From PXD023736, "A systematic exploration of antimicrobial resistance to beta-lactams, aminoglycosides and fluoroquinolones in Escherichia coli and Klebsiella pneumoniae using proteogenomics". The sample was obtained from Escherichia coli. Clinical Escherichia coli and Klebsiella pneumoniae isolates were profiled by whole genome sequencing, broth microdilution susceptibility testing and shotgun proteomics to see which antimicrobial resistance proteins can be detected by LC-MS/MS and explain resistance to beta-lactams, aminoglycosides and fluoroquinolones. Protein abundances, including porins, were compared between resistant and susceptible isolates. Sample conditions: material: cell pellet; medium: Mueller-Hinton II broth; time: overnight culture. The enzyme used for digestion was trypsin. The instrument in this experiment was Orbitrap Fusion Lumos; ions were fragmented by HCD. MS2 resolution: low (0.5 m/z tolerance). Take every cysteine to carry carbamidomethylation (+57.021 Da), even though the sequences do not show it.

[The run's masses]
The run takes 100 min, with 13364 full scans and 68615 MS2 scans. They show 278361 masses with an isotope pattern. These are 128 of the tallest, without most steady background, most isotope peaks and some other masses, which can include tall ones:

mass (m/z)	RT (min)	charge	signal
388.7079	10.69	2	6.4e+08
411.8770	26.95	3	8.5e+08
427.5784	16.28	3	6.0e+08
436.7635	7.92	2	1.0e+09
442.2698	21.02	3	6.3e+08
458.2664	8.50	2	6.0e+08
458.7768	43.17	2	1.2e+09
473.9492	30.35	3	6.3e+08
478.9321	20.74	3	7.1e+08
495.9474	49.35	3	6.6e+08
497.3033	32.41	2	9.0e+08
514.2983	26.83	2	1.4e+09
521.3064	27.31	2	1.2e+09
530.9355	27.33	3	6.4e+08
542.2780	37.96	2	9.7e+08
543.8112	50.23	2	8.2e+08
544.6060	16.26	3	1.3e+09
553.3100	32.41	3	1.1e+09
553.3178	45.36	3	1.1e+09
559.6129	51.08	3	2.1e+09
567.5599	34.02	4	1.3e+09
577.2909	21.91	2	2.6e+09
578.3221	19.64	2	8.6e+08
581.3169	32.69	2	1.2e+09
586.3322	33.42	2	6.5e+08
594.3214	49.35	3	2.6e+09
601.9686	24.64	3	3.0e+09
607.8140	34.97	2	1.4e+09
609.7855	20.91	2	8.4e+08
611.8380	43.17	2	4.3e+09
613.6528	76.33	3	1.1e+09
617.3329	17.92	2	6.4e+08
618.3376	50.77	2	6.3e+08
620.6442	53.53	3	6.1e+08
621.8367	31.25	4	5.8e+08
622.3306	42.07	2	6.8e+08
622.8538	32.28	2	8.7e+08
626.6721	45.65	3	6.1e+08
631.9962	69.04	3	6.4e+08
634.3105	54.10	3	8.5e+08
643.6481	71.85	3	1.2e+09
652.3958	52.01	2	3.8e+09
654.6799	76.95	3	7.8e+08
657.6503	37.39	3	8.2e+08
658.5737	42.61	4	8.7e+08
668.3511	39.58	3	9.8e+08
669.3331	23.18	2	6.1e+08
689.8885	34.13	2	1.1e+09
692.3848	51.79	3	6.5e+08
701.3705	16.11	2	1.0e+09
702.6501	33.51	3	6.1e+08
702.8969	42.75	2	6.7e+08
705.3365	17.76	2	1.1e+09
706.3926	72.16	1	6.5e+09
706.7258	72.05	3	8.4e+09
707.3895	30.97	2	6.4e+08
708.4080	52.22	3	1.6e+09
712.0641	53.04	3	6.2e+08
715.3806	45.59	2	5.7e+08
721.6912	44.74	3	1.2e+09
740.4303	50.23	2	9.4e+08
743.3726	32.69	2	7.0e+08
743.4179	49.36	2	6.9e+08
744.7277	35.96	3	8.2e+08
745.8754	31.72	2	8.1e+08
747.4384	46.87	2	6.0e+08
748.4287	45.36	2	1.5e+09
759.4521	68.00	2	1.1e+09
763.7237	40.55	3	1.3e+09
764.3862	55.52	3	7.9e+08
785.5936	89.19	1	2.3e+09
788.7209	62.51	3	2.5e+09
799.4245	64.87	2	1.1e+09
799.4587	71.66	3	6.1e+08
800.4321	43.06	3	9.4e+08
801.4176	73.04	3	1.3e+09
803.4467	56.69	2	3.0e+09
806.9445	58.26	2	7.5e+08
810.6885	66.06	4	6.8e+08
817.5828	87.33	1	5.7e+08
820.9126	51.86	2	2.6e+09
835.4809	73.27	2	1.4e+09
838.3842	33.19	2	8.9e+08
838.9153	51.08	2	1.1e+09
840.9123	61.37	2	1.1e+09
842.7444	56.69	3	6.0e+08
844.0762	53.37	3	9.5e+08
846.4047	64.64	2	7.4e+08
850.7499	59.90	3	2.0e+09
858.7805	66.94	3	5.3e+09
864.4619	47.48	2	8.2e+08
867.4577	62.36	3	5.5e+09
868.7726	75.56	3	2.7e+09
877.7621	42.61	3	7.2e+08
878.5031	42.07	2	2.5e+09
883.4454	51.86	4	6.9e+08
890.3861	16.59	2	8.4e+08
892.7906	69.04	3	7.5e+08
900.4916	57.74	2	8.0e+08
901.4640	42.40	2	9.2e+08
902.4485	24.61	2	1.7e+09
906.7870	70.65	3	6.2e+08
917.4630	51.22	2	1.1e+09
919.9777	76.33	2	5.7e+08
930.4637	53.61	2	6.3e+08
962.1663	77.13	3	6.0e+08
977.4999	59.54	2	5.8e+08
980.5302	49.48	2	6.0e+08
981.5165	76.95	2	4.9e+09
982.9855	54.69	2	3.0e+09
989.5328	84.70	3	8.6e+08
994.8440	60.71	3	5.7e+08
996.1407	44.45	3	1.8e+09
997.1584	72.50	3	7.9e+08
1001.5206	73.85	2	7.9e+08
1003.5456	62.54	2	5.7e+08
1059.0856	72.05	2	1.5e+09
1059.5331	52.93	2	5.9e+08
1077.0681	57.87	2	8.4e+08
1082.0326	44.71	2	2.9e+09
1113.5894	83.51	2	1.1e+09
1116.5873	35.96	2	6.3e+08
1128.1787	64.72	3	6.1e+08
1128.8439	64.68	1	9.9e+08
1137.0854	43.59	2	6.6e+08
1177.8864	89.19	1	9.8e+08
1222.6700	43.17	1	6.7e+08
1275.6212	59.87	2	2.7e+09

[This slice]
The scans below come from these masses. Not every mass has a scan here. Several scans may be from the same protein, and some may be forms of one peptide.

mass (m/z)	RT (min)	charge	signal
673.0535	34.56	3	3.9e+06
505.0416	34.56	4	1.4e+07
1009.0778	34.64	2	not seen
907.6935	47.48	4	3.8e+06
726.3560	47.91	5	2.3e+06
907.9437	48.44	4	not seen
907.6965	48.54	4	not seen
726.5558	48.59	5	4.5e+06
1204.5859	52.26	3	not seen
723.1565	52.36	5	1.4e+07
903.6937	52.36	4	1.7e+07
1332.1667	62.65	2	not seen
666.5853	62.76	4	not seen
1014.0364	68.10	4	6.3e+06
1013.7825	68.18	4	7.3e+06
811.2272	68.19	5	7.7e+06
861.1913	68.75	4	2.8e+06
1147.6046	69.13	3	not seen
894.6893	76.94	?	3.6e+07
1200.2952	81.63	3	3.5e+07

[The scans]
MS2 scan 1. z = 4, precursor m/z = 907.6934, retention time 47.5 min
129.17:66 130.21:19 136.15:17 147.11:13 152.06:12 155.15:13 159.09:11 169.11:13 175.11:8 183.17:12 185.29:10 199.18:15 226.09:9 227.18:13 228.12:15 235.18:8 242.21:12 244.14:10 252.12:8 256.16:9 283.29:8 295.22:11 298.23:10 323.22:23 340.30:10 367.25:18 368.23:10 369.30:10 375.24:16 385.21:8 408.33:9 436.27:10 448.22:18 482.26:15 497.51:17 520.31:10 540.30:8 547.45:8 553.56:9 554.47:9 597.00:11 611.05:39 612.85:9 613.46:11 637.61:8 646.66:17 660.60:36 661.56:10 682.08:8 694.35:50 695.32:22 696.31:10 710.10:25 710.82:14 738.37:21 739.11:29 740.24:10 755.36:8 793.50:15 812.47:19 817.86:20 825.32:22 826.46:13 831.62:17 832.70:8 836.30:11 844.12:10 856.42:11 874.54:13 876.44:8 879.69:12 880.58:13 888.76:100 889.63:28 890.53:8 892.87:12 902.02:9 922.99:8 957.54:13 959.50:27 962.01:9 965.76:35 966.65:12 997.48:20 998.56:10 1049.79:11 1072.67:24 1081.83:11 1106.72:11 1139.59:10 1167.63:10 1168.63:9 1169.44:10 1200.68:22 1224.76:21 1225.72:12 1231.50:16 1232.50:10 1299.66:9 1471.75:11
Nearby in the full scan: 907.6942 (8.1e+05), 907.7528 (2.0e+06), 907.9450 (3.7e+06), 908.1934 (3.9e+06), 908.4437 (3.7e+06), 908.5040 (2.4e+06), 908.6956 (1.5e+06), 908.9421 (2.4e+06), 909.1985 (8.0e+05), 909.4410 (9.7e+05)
Candidate sequences:
#1 IIAVGHQHHLNVVGWNPGPALSVSM(ox)GDMPDDGYK 98%
From: a variant or close relative of Putative glucose-6-phosphate 1-epimerase (yeaD, P39173)
Assignments: 147.11 -> y(1); 367.25 -> y(3); 482.26 -> y(4); 694.35 -> y(6); 825.32 -> y(7); 997.48 -> y(9); 1231.50 -> y(11); 227.18 -> b(2); 298.23 -> b(3); 856.42 -> b(8); 497.51 -> b(9) 2+; 1106.72 -> b(10); 611.05 -> b(11) 2+; 660.60 -> b(12) 2+; 710.10 -> b(13) 2+; 831.62 -> b(15) 2+; 888.76 -> b(16) 2+; 965.76 -> b(18) 2+; 129.17 -> y(1)-H2O; 436.27 -> b(5)-H2O; 199.18 -> a(2) or b(4) 2+; 1049.79 -> b(20) 2+ or b(30) 3+; 136.15 -> immonium Y; 159.09 -> immonium W; 695.32 -> y(6) iso1; 826.46 -> y(7) iso1; 998.56 -> y(9) iso1; 1232.50 -> y(11) iso1

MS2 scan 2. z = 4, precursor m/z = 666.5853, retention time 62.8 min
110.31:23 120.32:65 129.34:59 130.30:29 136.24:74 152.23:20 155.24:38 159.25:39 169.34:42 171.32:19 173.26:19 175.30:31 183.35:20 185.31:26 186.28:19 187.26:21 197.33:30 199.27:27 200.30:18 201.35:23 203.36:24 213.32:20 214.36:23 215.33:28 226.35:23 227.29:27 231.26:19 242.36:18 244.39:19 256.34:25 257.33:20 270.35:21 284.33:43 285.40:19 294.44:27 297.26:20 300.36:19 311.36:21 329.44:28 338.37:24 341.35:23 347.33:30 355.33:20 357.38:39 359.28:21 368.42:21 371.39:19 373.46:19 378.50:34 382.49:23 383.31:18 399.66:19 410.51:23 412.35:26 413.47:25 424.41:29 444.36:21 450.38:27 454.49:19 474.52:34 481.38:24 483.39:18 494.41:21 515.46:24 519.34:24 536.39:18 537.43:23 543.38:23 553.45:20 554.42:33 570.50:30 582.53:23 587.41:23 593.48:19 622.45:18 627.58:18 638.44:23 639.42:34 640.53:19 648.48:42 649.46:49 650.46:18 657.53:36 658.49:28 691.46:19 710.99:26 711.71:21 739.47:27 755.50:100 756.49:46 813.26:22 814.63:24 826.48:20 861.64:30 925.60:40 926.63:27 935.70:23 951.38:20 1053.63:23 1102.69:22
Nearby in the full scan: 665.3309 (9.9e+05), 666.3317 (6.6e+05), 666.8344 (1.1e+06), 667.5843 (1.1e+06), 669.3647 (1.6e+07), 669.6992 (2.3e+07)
Candidate sequences:
#1 GGVPVCWPWFGPAAQQGLPAHGFAR 99%
From: Putative glucose-6-phosphate 1-epimerase (yeaD, P39173)
Assignments: 175.30 -> y(1); 197.33 -> y(3) 2+; 450.38 -> y(4); 587.41 -> y(5); 294.44 -> y(5) 2+; 658.49 -> y(6); 755.50 -> y(7); 378.50 -> y(7) 2+; 925.60 -> y(9); 1053.63 -> y(10); 710.99 -> y(14) 2+; 474.52 -> y(14) 3+; 813.26 -> y(16) 2+; 311.36 -> b(4); 110.31 -> immonium H; 120.32 -> immonium F; 159.25 -> immonium W; 926.63 -> y(9) iso1

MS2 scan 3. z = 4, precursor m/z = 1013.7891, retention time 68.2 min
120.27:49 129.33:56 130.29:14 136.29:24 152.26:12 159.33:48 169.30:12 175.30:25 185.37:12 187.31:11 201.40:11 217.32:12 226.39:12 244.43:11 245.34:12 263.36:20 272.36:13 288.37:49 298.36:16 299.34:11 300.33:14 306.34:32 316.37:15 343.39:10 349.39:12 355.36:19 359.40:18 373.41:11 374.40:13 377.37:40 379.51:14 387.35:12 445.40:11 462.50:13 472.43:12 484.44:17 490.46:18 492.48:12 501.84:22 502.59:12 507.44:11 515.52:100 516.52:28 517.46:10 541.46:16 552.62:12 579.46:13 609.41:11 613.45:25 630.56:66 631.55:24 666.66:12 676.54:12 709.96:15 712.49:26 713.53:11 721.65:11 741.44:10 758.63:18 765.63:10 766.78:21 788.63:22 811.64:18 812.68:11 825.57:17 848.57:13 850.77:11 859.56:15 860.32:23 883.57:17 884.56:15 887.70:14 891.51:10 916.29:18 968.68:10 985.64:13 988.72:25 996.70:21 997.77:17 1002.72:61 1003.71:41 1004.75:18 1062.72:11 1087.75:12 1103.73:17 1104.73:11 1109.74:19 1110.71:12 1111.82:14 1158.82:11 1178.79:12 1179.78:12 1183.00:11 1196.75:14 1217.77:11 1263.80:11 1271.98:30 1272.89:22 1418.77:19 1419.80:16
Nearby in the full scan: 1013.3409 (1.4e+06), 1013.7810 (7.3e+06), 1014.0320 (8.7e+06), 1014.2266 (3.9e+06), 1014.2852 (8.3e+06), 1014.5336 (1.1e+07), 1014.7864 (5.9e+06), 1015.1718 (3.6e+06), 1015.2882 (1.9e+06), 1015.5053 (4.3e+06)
Candidate sequences:
#1 ASFALQGAHLLSWKPAGEEEVLWLSNNTPFKN(deam)GVAIR 85%
#2 anything else 15%
From: Putative glucose-6-phosphate 1-epimerase (yeaD, P39173)
Assignments: 175.30 -> y(1); 288.37 -> y(2); 359.40 -> y(3); 515.52 -> y(5); 630.56 -> y(6); 758.63 -> y(7); 1002.72 -> y(9); 1103.73 -> y(10); 552.62 -> y(10) 2+; 1217.77 -> y(11); 666.66 -> y(12) 2+; 766.78 -> y(14) 2+; 916.29 -> y(16) 2+; 1271.98 -> y(23) 2+; 306.34 -> b(3); 377.37 -> b(4); 490.46 -> b(5); 883.57 -> b(9); 996.70 -> b(10); 1109.74 -> b(11); 1196.75 -> b(12); 1111.82 -> b(21) 2+; 613.45 -> y(6)-NH3; 887.70 -> y(8)-H2O; 472.43 -> b(5)-H2O; 1179.78 -> b(12)-NH3; 988.72 -> b(19)-H2O 2+; 349.39 -> a(4); 968.68 -> a(10); 1178.79 -> b(12)-H2O or y(21)-H2O 2+; 120.27 -> immonium F; 516.52 -> y(5) iso1; 631.55 -> y(6) iso1; 1003.71 -> y(9) iso1; 1104.73 -> y(10) iso1; 1110.71 -> b(11) iso1

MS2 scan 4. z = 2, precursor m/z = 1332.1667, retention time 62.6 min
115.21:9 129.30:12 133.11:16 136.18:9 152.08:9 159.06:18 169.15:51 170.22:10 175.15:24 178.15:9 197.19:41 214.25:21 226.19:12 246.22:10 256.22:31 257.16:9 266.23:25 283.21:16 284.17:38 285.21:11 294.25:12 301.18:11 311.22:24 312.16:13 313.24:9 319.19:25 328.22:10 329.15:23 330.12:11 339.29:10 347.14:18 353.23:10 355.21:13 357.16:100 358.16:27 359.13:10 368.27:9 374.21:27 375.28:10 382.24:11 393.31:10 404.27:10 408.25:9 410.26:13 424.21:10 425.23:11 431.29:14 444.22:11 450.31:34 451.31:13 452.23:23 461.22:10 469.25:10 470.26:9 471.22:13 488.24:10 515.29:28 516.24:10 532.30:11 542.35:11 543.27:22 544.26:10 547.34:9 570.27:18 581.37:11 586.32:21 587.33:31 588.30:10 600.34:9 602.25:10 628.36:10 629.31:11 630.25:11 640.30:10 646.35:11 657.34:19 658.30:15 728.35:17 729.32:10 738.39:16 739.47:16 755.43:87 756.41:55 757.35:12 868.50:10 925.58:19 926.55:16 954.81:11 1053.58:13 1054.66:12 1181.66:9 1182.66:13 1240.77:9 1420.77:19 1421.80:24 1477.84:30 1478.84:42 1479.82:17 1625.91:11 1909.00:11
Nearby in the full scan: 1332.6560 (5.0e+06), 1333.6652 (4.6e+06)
The same neutral mass as scan 2, at another charge and at about the same time. Recurring here: scan 2's b(4), y(1), y(4), y(5), y(7), y(9) and y(10).
Candidate sequences:
#1 GGVPVCWPWFGPAAQQGLPAHGFAR 90%
From: Putative glucose-6-phosphate 1-epimerase (yeaD, P39173)
Assignments: 175.15 -> y(1); 246.22 -> y(2); 393.31 -> y(3); 450.31 -> y(4); 587.33 -> y(5); 755.43 -> y(7); 868.50 -> y(8); 925.58 -> y(9); 1053.58 -> y(10); 1181.66 -> y(11); 1420.77 -> y(14); 1477.84 -> y(15); 954.81 -> y(18) 2+; 115.21 -> b(2); 214.25 -> b(3); 311.22 -> b(4); 410.26 -> b(5); 570.27 -> b(6); 1909.00 -> b(18); 640.30 -> y(6)-H2O; 283.21 -> a(4); 382.24 -> a(5); 542.35 -> a(6); 728.35 -> a(7); 738.39 -> b(7)-H2O or y(7)-NH3; 159.06 -> immonium W; 451.31 -> y(4) iso1; 588.30 -> y(5) iso1

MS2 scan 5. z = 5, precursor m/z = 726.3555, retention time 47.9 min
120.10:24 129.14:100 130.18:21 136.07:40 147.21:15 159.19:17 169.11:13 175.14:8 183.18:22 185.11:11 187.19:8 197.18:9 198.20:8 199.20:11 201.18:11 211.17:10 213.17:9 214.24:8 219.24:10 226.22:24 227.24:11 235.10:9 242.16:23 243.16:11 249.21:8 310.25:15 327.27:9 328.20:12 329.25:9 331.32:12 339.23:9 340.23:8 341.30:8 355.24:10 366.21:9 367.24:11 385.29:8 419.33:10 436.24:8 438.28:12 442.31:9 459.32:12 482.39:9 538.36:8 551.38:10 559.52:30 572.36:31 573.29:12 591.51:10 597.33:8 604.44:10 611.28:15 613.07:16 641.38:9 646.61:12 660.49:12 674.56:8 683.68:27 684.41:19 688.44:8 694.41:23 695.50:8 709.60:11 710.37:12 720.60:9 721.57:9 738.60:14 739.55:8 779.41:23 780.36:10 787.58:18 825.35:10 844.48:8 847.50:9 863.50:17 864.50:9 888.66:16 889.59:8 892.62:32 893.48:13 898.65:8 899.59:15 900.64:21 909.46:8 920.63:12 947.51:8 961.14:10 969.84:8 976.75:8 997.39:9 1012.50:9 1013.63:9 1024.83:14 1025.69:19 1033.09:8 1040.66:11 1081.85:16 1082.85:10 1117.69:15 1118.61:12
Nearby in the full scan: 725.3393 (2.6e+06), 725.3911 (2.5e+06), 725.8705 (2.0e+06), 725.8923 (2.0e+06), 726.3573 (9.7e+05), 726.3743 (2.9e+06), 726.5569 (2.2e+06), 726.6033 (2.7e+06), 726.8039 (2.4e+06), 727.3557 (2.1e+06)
Same neutral mass as scan 1, at another charge and at about the same time. The peaks in common include scan 1's b(12) 2+, b(16) 2+, y(1), y(3), y(4), y(6), y(7) and y(9).
Candidate sequences:
#1 IIAVGHQHHLNVVGWNPGPALSVSM(ox)GDMPDDGYK 95%
From: a variant or close relative of Putative glucose-6-phosphate 1-epimerase (yeaD, P39173)
Assignments: 147.21 -> y(1); 310.25 -> y(2); 367.24 -> y(3); 482.39 -> y(4); 597.33 -> y(5); 694.41 -> y(6); 825.35 -> y(7); 997.39 -> y(9); 591.51 -> b(6); 660.49 -> b(12) 2+; 738.60 -> b(14) 2+; 888.66 -> b(16) 2+; 129.14 -> y(1)-H2O; 436.24 -> b(5)-H2O; 976.75 -> b(9)-NH3; 199.20 -> a(2) or b(4) 2+; 136.07 -> immonium Y; 159.19 -> immonium W; 695.50 -> y(6) iso1

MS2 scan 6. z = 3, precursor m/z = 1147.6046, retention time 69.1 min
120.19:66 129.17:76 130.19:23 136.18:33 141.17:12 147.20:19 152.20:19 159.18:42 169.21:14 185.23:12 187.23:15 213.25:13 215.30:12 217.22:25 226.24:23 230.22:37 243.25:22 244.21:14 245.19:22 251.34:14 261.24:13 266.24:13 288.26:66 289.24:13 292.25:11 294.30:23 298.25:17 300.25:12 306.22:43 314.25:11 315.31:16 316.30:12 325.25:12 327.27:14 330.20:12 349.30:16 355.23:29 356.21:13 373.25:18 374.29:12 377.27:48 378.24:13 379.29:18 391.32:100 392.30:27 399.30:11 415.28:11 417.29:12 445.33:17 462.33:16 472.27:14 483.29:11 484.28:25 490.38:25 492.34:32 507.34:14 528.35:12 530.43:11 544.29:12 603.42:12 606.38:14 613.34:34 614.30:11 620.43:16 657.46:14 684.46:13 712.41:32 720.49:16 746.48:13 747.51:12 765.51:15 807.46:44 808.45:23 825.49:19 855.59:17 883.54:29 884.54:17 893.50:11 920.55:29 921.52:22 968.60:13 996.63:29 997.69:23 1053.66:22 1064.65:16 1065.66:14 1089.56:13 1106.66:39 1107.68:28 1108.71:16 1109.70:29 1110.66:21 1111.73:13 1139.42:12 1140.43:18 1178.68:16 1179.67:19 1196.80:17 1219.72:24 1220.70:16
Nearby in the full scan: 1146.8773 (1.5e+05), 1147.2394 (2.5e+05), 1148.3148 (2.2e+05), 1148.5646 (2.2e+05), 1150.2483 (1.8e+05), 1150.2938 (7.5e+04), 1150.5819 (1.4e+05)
Relative to scan 3, the neutral mass is about 611.34 Da lighter. The peaks in common include that scan's b(3), b(4), b(5), b(9), b(10), b(11) and b(12). Moved by the same mass: that scan's y(7) to 147.20 (y(1) here), y(9) to 391.32 (y(3) here), y(10) to 492.34 (y(4) here), y(11) to 606.38 (y(5) here).
Candidate sequences:
#1 ASFALQGAHLLSWKPAGEEEVLWLSNNTPFK 90%
From: Putative glucose-6-phosphate 1-epimerase (yeaD, P39173)
Assignments: 147.20 -> y(1); 294.30 -> y(2); 391.32 -> y(3); 492.34 -> y(4); 606.38 -> y(5); 720.49 -> y(6); 807.46 -> y(7); 920.55 -> y(8); 1106.66 -> y(9); 1219.72 -> y(10); 306.22 -> b(3); 377.27 -> b(4); 490.38 -> b(5); 746.48 -> b(8); 883.54 -> b(9); 996.63 -> b(10); 1109.70 -> b(11); 1196.80 -> b(12); 129.17 -> y(1)-H2O; 141.17 -> b(2)-H2O; 288.26 -> b(3)-H2O; 657.46 -> b(7)-H2O; 1178.68 -> b(12)-H2O; 1179.67 -> b(12)-NH3; 349.30 -> a(4); 462.33 -> a(5); 968.60 -> a(10); 120.19 -> immonium F; 378.24 -> b(4) iso1; 392.30 -> y(3) iso1; 808.45 -> y(7) iso1; 884.54 -> b(9) iso1; 1107.68 -> y(9) iso1; 1110.66 -> b(11) iso1; 1220.70 -> y(10) iso1

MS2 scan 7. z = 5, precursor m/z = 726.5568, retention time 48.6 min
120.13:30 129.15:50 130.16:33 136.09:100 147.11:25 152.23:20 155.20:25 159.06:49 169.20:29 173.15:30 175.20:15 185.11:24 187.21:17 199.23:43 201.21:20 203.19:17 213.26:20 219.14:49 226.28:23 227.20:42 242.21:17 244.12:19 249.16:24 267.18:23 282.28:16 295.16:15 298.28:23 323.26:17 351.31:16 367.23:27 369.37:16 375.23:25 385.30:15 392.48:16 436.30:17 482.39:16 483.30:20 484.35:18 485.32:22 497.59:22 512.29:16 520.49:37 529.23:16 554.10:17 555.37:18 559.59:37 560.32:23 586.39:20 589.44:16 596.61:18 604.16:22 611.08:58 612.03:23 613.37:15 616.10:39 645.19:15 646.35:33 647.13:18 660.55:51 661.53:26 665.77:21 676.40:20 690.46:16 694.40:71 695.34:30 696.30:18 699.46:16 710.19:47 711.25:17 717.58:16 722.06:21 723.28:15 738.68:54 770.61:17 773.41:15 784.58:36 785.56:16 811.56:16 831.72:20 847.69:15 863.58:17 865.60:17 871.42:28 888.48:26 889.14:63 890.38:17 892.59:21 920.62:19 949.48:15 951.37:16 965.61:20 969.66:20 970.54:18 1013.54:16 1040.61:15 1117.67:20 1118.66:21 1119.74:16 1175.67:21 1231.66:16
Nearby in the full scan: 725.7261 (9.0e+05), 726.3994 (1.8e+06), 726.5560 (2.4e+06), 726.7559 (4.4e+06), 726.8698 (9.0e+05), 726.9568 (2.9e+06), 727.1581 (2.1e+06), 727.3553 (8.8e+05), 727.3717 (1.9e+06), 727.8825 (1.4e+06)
Candidate sequences:
#1 IIAVGHQHHLNVVGWNPGPALSVSMGDM(ox)PDDGYK at M+1 70%
#2 IIAVGHQHHLNVVGWNPGPALSVSM(ox)GDMPDDGYK at M+1 25%
From: a variant or close relative of Putative glucose-6-phosphate 1-epimerase (yeaD, P39173)
Assignments for the leading candidate: 147.11 -> y(1); 367.23 -> y(3); 482.39 -> y(4); 694.40 -> y(6); 1231.66 -> y(11); 227.20 -> b(2); 298.28 -> b(3); 497.59 -> b(9) 2+; 554.10 -> b(10) 2+; 611.08 -> b(11) 2+; 660.55 -> b(12) 2+; 710.19 -> b(13) 2+; 738.68 -> b(14) 2+; 831.72 -> b(15) 2+; 888.48 -> b(16) 2+; 129.15 -> y(1)-H2O; 436.30 -> b(5)-H2O; 199.23 -> a(2); 965.61 -> b(18) 2+ or a(9); 136.09 -> immonium Y; 159.06 -> immonium W; 695.34 -> y(6) iso1

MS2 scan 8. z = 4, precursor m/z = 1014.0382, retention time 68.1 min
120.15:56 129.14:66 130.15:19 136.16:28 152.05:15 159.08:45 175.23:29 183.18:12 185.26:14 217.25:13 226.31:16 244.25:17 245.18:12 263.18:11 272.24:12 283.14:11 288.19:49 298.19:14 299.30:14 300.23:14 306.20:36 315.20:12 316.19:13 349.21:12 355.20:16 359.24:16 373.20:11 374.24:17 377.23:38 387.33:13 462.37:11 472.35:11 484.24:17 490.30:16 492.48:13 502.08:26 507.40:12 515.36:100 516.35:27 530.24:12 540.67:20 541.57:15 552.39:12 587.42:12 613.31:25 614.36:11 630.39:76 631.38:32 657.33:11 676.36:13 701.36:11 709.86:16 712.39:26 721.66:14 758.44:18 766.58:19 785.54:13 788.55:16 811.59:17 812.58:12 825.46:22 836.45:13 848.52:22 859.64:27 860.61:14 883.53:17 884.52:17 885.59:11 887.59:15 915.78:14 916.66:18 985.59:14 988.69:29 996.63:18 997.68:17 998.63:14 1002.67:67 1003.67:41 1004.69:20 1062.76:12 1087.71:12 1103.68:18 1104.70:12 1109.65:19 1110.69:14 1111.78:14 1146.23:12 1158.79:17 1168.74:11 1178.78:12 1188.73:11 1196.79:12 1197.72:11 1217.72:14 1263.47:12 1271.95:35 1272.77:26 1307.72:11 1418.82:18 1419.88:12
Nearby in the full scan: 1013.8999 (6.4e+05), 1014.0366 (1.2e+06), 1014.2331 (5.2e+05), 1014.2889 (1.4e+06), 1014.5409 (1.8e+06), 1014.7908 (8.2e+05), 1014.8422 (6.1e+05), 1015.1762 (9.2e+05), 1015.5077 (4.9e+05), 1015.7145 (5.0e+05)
Candidate sequences:
#1 ASFALQGAHLLSWKPAGEEEVLWLSNNTPFKN(deam)GVAIR at M+1 90%
From: Putative glucose-6-phosphate 1-epimerase (yeaD, P39173)
Assignments: 175.23 -> y(1); 288.19 -> y(2); 359.24 -> y(3); 515.36 -> y(5); 630.39 -> y(6); 758.44 -> y(7); 1002.67 -> y(9); 1103.68 -> y(10); 552.39 -> y(10) 2+; 1217.72 -> y(11); 1418.82 -> y(13); 766.58 -> y(14) 2+; 1271.95 -> y(23) 2+; 306.20 -> b(3); 377.23 -> b(4); 490.30 -> b(5); 883.53 -> b(9); 996.63 -> b(10); 1109.65 -> b(11); 887.59 -> y(8)-H2O; 985.59 -> y(9)-NH3; 657.33 -> b(7)-H2O; 988.69 -> b(19)-H2O 2+; 349.21 -> a(4); 859.64 -> y(15) 2+ or b(17)-H2O 2+; 120.15 -> immonium F; 516.35 -> y(5) iso1; 631.38 -> y(6) iso1; 1003.67 -> y(9) iso1; 1104.70 -> y(10) iso1; 1110.69 -> b(11) iso1; 1419.88 -> y(13) iso1

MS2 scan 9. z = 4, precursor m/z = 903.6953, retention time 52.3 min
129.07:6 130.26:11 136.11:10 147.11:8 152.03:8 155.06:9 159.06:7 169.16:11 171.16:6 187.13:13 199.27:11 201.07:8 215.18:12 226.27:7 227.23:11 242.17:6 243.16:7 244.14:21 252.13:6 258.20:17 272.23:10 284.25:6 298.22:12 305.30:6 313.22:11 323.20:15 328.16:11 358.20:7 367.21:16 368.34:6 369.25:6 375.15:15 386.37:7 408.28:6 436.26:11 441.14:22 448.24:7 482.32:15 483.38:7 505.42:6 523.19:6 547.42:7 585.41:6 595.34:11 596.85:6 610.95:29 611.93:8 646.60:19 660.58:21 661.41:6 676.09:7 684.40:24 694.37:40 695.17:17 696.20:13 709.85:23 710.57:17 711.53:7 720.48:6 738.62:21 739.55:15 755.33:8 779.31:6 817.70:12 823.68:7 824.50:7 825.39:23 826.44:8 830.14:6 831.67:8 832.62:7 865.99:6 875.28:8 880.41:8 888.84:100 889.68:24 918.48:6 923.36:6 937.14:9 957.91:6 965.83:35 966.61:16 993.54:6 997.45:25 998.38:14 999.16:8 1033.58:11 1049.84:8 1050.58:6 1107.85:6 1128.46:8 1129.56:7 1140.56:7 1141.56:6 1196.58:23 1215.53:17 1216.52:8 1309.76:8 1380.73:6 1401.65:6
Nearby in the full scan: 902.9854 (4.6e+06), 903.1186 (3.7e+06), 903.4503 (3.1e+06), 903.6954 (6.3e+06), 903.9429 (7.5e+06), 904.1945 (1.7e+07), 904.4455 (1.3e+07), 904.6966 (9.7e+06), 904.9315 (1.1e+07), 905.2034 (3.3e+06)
Relative to scan 5, the neutral mass is about 15.99 Da lighter. Shared peaks include scan 5's b(14) 2+, b(16) 2+, y(1), y(3), y(4), y(6), y(7) and y(9).
Candidate sequences:
#1 IIAVGHQHHLNVVGWNPGPALSVSMGDMPDDGYK 99%
From: a variant or close relative of Putative glucose-6-phosphate 1-epimerase (yeaD, P39173)
Assignments: 147.11 -> y(1); 367.21 -> y(3); 482.32 -> y(4); 694.37 -> y(6); 825.39 -> y(7); 997.45 -> y(9); 1128.46 -> y(10); 1215.53 -> y(11); 1401.65 -> y(13); 1196.58 -> y(23) 2+; 227.23 -> b(2); 298.22 -> b(3); 993.54 -> b(9); 610.95 -> b(11) 2+; 660.58 -> b(12) 2+; 738.62 -> b(14) 2+; 831.67 -> b(15) 2+; 888.84 -> b(16) 2+; 937.14 -> b(17) 2+; 965.83 -> b(18) 2+; 1049.84 -> b(20) 2+; 923.36 -> y(8)-NH3; 436.26 -> b(5)-H2O; 199.27 -> a(2); 136.11 -> immonium Y; 159.06 -> immonium W; 826.44 -> y(7) iso1; 998.38 -> y(9) iso1; 1216.52 -> y(11) iso1

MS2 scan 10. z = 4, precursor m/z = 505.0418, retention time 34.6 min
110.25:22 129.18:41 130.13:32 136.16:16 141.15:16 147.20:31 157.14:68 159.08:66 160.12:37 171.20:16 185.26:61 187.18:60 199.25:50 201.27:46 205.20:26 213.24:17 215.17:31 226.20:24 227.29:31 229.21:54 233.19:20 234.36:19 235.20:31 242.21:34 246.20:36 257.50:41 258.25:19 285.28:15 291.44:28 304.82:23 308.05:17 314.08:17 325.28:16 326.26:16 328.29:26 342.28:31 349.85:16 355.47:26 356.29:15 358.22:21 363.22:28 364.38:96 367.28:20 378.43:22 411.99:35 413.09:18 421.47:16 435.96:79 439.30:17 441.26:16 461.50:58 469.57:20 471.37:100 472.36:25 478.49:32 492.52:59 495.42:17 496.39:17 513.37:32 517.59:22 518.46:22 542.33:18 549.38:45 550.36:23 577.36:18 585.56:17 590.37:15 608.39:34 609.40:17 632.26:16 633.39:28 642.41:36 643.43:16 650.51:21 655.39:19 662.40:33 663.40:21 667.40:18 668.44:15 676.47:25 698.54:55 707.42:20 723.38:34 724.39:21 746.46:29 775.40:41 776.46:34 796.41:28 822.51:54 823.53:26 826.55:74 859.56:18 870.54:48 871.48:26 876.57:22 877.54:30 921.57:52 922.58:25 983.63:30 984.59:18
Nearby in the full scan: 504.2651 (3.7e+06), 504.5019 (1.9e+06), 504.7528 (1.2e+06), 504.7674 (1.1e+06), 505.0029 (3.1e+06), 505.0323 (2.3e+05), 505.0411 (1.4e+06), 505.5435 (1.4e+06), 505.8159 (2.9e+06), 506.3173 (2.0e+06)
Candidate sequences:
#1 RKLDELDLIVVDHPQVK 99%
From: Putative glucose-6-phosphate 1-epimerase (yeaD, P39173)
Assignments: 147.20 -> y(1); 246.20 -> y(2); 471.37 -> y(4); 608.39 -> y(5); 723.38 -> y(6); 822.51 -> y(7); 921.57 -> y(8); 461.50 -> y(8) 2+; 285.28 -> b(2); 513.37 -> b(4); 642.41 -> b(5); 378.43 -> b(6) 2+; 870.54 -> b(7); 435.96 -> b(7) 2+; 983.63 -> b(8); 492.52 -> b(8) 2+; 590.37 -> y(5)-H2O; 496.39 -> b(4)-NH3; 129.18 -> a(1) or y(1)-H2O; 110.25 -> immonium H; 472.36 -> y(4) iso1; 609.40 -> y(5) iso1; 643.43 -> b(5) iso1; 724.39 -> y(6) iso1; 823.53 -> y(7) iso1; 871.48 -> b(7) iso1; 922.58 -> y(8) iso1; 984.59 -> b(8) iso1

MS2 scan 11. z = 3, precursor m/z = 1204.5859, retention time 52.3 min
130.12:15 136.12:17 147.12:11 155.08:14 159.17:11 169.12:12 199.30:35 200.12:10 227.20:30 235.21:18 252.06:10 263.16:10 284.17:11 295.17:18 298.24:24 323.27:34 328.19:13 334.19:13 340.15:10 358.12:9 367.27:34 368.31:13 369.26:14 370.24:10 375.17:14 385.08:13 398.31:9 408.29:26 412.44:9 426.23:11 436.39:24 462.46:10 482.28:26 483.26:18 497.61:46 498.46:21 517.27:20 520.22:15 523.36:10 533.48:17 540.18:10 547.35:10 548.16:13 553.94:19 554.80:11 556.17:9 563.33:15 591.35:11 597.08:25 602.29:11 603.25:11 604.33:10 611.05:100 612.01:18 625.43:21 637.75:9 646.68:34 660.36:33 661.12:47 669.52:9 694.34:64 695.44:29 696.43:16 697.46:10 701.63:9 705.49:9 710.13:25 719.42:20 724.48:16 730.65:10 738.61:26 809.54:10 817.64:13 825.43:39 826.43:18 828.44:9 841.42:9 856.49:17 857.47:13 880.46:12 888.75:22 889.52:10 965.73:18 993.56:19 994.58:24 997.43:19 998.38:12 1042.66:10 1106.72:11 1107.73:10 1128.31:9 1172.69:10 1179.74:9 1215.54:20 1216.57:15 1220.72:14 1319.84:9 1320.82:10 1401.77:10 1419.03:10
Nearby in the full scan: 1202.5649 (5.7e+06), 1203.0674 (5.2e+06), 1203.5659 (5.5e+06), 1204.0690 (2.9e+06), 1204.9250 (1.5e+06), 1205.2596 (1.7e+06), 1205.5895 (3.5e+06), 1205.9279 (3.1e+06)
The same neutral mass as scan 9, in a different charge state and at about the same time. The peaks in common include that scan's b(18) 2+, y(1), y(3), y(4), y(6), y(7), y(9) and y(11).
Candidate sequences:
#1 IIAVGHQHHLNVVGWNPGPALSVSMGDMPDDGYK 99%
From: a variant or close relative of Putative glucose-6-phosphate 1-epimerase (yeaD, P39173)
Assignments: 147.12 -> y(1); 367.27 -> y(3); 482.28 -> y(4); 694.34 -> y(6); 825.43 -> y(7); 997.43 -> y(9); 1215.54 -> y(11); 227.20 -> b(2); 298.24 -> b(3); 591.35 -> b(6); 719.42 -> b(7); 856.49 -> b(8); 993.56 -> b(9); 497.61 -> b(9) 2+; 553.94 -> b(10) 2+; 1220.72 -> b(11); 611.05 -> b(11) 2+; 1319.84 -> b(12); 660.36 -> b(12) 2+; 710.13 -> b(13) 2+; 738.61 -> b(14) 2+; 888.75 -> b(16) 2+; 965.73 -> b(18) 2+; 130.12 -> y(1)-NH3; 199.30 -> a(2); 136.12 -> immonium Y; 159.17 -> immonium W; 695.44 -> y(6) iso1; 826.43 -> y(7) iso1; 998.38 -> y(9) iso1; 1216.57 -> y(11) iso1

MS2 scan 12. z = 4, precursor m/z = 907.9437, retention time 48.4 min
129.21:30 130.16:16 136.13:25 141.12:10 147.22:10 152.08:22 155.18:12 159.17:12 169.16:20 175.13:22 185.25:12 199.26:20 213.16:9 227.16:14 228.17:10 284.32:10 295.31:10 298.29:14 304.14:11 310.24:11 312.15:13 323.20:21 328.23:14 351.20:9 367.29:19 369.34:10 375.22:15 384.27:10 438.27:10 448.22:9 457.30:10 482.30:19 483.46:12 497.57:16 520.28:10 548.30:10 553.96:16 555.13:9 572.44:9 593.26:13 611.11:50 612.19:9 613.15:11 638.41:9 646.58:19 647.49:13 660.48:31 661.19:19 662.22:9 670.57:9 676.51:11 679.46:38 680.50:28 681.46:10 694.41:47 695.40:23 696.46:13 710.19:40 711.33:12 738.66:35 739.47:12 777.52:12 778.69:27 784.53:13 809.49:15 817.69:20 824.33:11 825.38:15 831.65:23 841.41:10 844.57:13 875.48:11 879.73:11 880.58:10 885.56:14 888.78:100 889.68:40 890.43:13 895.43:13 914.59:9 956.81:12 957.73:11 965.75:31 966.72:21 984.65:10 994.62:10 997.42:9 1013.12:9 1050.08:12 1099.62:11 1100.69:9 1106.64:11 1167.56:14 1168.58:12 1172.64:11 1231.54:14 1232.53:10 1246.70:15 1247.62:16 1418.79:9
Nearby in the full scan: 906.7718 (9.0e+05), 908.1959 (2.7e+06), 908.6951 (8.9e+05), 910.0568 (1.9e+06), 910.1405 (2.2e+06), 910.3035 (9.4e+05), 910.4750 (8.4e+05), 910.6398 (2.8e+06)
Candidate sequences:
#1 IIAVGHQHHLNVVGWNPGPALSVSM(ox)GDMPDDGYK at M+1 45%
#2 IIAVGHQHHLNVVGWN(deam)PGPALSVSM(ox)GDMPDDGYK 25%
#3 IIAVGHQHHLNVVGWN(deam)PGPALSVSMGDM(ox)PDDGYK 5%
#4 anything else 25%
From: a variant or close relative of Putative glucose-6-phosphate 1-epimerase (yeaD, P39173), if the peptide is right
Assignments for the leading candidate: 147.22 -> y(1); 310.24 -> y(2); 367.29 -> y(3); 482.30 -> y(4); 694.41 -> y(6); 825.38 -> y(7); 997.42 -> y(9); 1231.54 -> y(11); 227.16 -> b(2); 298.29 -> b(3); 497.57 -> b(9) 2+; 1106.64 -> b(10); 553.96 -> b(10) 2+; 611.11 -> b(11) 2+; 660.48 -> b(12) 2+; 1418.79 -> b(13); 710.19 -> b(13) 2+; 738.66 -> b(14) 2+; 831.65 -> b(15) 2+; 888.78 -> b(16) 2+; 965.75 -> b(18) 2+; 129.21 -> y(1)-H2O; 199.26 -> a(2) or b(4) 2+; 136.13 -> immonium Y; 159.17 -> immonium W; 695.40 -> y(6) iso1; 1232.53 -> y(11) iso1

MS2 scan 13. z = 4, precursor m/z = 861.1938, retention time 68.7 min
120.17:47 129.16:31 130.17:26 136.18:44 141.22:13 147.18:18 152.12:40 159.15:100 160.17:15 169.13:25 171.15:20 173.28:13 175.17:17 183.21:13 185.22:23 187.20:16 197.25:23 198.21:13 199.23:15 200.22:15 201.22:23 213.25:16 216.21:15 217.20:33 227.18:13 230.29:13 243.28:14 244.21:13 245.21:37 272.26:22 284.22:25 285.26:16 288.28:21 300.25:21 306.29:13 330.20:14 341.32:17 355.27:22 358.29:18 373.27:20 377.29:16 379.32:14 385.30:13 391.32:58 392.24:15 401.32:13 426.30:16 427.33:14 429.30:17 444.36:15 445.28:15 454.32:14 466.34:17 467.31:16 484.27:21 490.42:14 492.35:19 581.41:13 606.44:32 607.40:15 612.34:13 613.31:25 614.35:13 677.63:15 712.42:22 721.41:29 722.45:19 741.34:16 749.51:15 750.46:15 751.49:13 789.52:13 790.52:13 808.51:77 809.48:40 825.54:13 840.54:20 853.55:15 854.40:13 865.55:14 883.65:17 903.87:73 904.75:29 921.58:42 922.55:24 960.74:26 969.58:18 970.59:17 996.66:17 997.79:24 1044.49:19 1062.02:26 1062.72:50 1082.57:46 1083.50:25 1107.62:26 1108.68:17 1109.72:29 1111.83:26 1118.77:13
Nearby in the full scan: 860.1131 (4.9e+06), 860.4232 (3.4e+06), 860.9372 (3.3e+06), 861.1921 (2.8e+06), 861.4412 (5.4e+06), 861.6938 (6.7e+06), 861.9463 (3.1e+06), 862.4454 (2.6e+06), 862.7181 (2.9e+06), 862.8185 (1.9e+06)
Compared with scan 6, this peptide measures about 0.95 Da heavier. Shared peaks include scan 6's b(4), b(5), b(10), b(11), y(1), y(3), y(4) and y(5).
Candidate sequences:
#1 ASFALQGAHLLSWKPAGEEEVLWLSN(deam)NTPFK 55%
#2 ASFALQGAHLLSWKPAGEEEVLWLSNN(deam)TPFK 40%
From: Putative glucose-6-phosphate 1-epimerase (yeaD, P39173)
Assignments for the leading candidate: 147.18 -> y(1); 391.32 -> y(3); 492.35 -> y(4); 606.44 -> y(5); 721.41 -> y(6); 808.51 -> y(7); 921.58 -> y(8); 1107.62 -> y(9); 306.29 -> b(3); 377.29 -> b(4); 490.42 -> b(5); 996.66 -> b(10); 1109.72 -> b(11); 997.79 -> b(19) 2+; 1062.02 -> b(20) 2+; 1111.83 -> b(21) 2+; 129.16 -> y(1)-H2O; 373.27 -> y(3)-H2O; 865.55 -> b(9)-H2O; 120.17 -> immonium F; 392.24 -> y(3) iso1; 607.40 -> y(5) iso1; 809.48 -> y(7) iso1; 922.55 -> y(8) iso1; 1108.68 -> y(9) iso1

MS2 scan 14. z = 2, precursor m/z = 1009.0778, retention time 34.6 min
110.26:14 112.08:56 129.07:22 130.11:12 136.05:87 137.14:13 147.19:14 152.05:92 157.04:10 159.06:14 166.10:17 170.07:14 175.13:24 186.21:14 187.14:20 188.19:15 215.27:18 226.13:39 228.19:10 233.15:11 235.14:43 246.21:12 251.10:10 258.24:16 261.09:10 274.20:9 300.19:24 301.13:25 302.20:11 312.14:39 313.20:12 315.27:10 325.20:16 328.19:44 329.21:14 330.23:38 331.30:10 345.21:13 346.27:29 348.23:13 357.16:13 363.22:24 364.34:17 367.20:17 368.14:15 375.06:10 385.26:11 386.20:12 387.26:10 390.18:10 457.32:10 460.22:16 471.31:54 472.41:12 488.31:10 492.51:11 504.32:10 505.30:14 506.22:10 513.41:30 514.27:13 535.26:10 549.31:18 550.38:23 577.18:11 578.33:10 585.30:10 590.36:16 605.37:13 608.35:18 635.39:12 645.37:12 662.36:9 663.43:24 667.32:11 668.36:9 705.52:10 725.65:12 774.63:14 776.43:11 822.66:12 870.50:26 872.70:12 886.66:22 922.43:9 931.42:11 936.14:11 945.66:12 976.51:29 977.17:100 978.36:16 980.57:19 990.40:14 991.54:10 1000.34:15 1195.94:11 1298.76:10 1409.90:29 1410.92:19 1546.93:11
Same neutral mass as scan 10, at another charge and at about the same time. Shared peaks include that scan's b(4), b(7), y(1), y(2), y(4) and y(5).
Candidate sequences:
#1 RKLDELDLIVVDHPQVK 99%
From: Putative glucose-6-phosphate 1-epimerase (yeaD, P39173)
Assignments: 147.19 -> y(1); 246.21 -> y(2); 471.31 -> y(4); 608.35 -> y(5); 513.41 -> b(4); 870.50 -> b(7); 1195.94 -> b(10); 1409.90 -> b(12); 1546.93 -> b(13); 228.19 -> y(2)-H2O; 590.36 -> y(5)-H2O; 129.07 -> a(1) or y(1)-H2O; 822.66 -> y(7) or b(14) 2+; 1000.34 -> precursor-H2O 2+; 110.26 -> immonium H; 472.41 -> y(4) iso1; 514.27 -> b(4) iso1; 1410.92 -> b(12) iso1

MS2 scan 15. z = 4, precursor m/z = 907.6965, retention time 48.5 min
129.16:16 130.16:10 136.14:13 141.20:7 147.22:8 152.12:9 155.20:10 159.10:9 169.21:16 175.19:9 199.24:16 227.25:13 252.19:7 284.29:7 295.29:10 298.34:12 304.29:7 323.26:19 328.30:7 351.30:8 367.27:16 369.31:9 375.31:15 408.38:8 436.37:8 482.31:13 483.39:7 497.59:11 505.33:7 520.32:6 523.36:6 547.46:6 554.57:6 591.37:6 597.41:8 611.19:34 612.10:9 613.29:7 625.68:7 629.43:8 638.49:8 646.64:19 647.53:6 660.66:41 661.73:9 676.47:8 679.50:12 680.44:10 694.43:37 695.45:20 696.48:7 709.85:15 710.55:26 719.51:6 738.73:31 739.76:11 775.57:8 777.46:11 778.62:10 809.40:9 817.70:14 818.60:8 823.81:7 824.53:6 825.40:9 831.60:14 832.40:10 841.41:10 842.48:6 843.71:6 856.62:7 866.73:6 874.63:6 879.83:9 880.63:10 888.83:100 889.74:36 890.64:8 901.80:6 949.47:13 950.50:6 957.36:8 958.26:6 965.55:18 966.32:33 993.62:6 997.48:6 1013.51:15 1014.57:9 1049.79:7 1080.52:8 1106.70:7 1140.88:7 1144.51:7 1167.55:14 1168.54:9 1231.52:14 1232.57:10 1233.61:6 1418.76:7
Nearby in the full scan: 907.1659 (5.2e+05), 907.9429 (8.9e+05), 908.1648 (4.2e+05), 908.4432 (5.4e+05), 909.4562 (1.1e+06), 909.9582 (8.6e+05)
The same precursor as scan 1. A modification may sit on another residue here, which would move the fragments between the two sites. Recurring here: scan 1's b(15) 2+, b(16) 2+, b(18) 2+, y(1), y(3), y(4), y(6) and y(11).
Candidate sequences:
#1 IIAVGHQHHLNVVGWNPGPALSVSMGDM(ox)PDDGYK 70%
#2 IIAVGHQHHLNVVGWNPGPALSVSM(ox)GDMPDDGYK 30%
From: a variant or close relative of Putative glucose-6-phosphate 1-epimerase (yeaD, P39173)
Assignments for the leading candidate: 147.22 -> y(1); 367.27 -> y(3); 482.31 -> y(4); 597.41 -> y(5); 694.43 -> y(6); 841.41 -> y(7); 1013.51 -> y(9); 1144.51 -> y(10); 1231.52 -> y(11); 227.25 -> b(2); 298.34 -> b(3); 591.37 -> b(6); 719.51 -> b(7); 856.62 -> b(8); 993.62 -> b(9); 497.59 -> b(9) 2+; 1106.70 -> b(10); 611.19 -> b(11) 2+; 660.66 -> b(12) 2+; 1418.76 -> b(13); 738.73 -> b(14) 2+; 831.60 -> b(15) 2+; 888.83 -> b(16) 2+; 965.55 -> b(18) 2+; 129.16 -> y(1)-H2O; 436.37 -> b(5)-H2O; 199.24 -> a(2); 136.14 -> immonium Y; 159.10 -> immonium W; 695.45 -> y(6) iso1; 842.48 -> y(7) iso1; 1014.57 -> y(9) iso1; 1232.57 -> y(11) iso1

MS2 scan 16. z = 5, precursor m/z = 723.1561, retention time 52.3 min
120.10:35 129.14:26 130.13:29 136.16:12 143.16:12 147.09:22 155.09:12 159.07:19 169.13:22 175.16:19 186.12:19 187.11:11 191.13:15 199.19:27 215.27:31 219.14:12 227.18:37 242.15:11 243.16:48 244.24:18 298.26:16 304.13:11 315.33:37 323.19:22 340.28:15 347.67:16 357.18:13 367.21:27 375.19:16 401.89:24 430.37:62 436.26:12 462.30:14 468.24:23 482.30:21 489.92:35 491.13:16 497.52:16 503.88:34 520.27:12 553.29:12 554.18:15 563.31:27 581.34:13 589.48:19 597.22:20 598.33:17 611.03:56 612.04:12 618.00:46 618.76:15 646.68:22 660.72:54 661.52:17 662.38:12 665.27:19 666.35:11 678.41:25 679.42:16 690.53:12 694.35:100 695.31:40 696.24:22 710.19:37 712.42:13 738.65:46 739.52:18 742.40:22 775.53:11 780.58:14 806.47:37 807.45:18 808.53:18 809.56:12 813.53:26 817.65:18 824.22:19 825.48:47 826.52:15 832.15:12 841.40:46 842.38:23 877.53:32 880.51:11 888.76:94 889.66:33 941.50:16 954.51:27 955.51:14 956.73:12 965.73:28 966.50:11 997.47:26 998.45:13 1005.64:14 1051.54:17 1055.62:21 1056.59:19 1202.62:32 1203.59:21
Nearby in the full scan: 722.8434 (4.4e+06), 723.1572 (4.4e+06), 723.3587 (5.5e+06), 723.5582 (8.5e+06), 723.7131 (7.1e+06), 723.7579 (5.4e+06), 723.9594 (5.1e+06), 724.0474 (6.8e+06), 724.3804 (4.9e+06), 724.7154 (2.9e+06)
The same neutral mass as scan 9, in a different charge state and at about the same time. Shared peaks include that scan's b(16) 2+, b(18) 2+, y(1), y(3), y(4), y(6), y(7) and y(9).
Candidate sequences:
#1 IIAVGHQHHLNVVGWNPGPALSVSMGDMPDDGYK 99%
From: a variant or close relative of Putative glucose-6-phosphate 1-epimerase (yeaD, P39173)
Assignments: 147.09 -> y(1); 367.21 -> y(3); 482.30 -> y(4); 597.22 -> y(5); 694.35 -> y(6); 825.48 -> y(7); 997.47 -> y(9); 227.18 -> b(2); 298.26 -> b(3); 497.52 -> b(9) 2+; 611.03 -> b(11) 2+; 660.72 -> b(12) 2+; 710.19 -> b(13) 2+; 738.65 -> b(14) 2+; 888.76 -> b(16) 2+; 965.73 -> b(18) 2+; 129.14 -> y(1)-H2O; 130.13 -> y(1)-NH3; 436.26 -> b(5)-H2O; 1202.62 -> b(11)-H2O; 199.19 -> a(2) or b(4) 2+; 136.16 -> immonium Y; 159.07 -> immonium W; 695.31 -> y(6) iso1; 826.52 -> y(7) iso1; 998.45 -> y(9) iso1; 1203.59 -> b(11)-H2O iso1

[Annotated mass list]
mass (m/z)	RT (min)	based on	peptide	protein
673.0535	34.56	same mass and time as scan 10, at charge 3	RKLDELDLIVVDHPQVK	yeaD
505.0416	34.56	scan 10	RKLDELDLIVVDHPQVK	yeaD
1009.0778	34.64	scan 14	RKLDELDLIVVDHPQVK	yeaD
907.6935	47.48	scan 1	IIAVGHQHHLNVVGWNPGPALSVSM(ox)GDMPDDGYK	a variant or close relative of yeaD
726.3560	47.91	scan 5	IIAVGHQHHLNVVGWNPGPALSVSM(ox)GDMPDDGYK	a variant or close relative of yeaD
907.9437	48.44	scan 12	IIAVGHQHHLNVVGWNPGPALSVSM(ox)GDMPDDGYK at M+1 (only a guess)	a variant or close relative of yeaD, if the peptide is right
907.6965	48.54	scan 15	IIAVGHQHHLNVVGWNPGPALSVSMGDM(ox)PDDGYK (site uncertain)	a variant or close relative of yeaD
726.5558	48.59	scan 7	IIAVGHQHHLNVVGWNPGPALSVSMGDM(ox)PDDGYK at M+1 (site uncertain)	a variant or close relative of yeaD
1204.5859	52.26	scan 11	IIAVGHQHHLNVVGWNPGPALSVSMGDMPDDGYK	a variant or close relative of yeaD
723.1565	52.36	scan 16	IIAVGHQHHLNVVGWNPGPALSVSMGDMPDDGYK	a variant or close relative of yeaD
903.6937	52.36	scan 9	IIAVGHQHHLNVVGWNPGPALSVSMGDMPDDGYK	a variant or close relative of yeaD
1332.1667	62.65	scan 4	GGVPVCWPWFGPAAQQGLPAHGFAR	yeaD
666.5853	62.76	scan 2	GGVPVCWPWFGPAAQQGLPAHGFAR	yeaD
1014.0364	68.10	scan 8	ASFALQGAHLLSWKPAGEEEVLWLSNNTPFKN(deam)GVAIR at M+1	yeaD
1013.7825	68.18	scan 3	ASFALQGAHLLSWKPAGEEEVLWLSNNTPFKN(deam)GVAIR	yeaD
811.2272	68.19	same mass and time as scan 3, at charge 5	ASFALQGAHLLSWKPAGEEEVLWLSNNTPFKN(deam)GVAIR	yeaD
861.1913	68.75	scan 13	ASFALQGAHLLSWKPAGEEEVLWLSN(deam)NTPFK (site uncertain)	yeaD
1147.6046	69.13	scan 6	ASFALQGAHLLSWKPAGEEEVLWLSNNTPFK	yeaD
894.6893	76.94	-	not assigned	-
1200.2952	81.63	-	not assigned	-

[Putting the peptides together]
- Scans 1, 2, 3, 4, 5, 6, 7, 8, 9, 10, 11, 13, 14, 15 and 16: 5 peptides of Putative glucose-6-phosphate 1-epimerase (yeaD, P39173) or of its close relatives. Scan 12 may belong here too.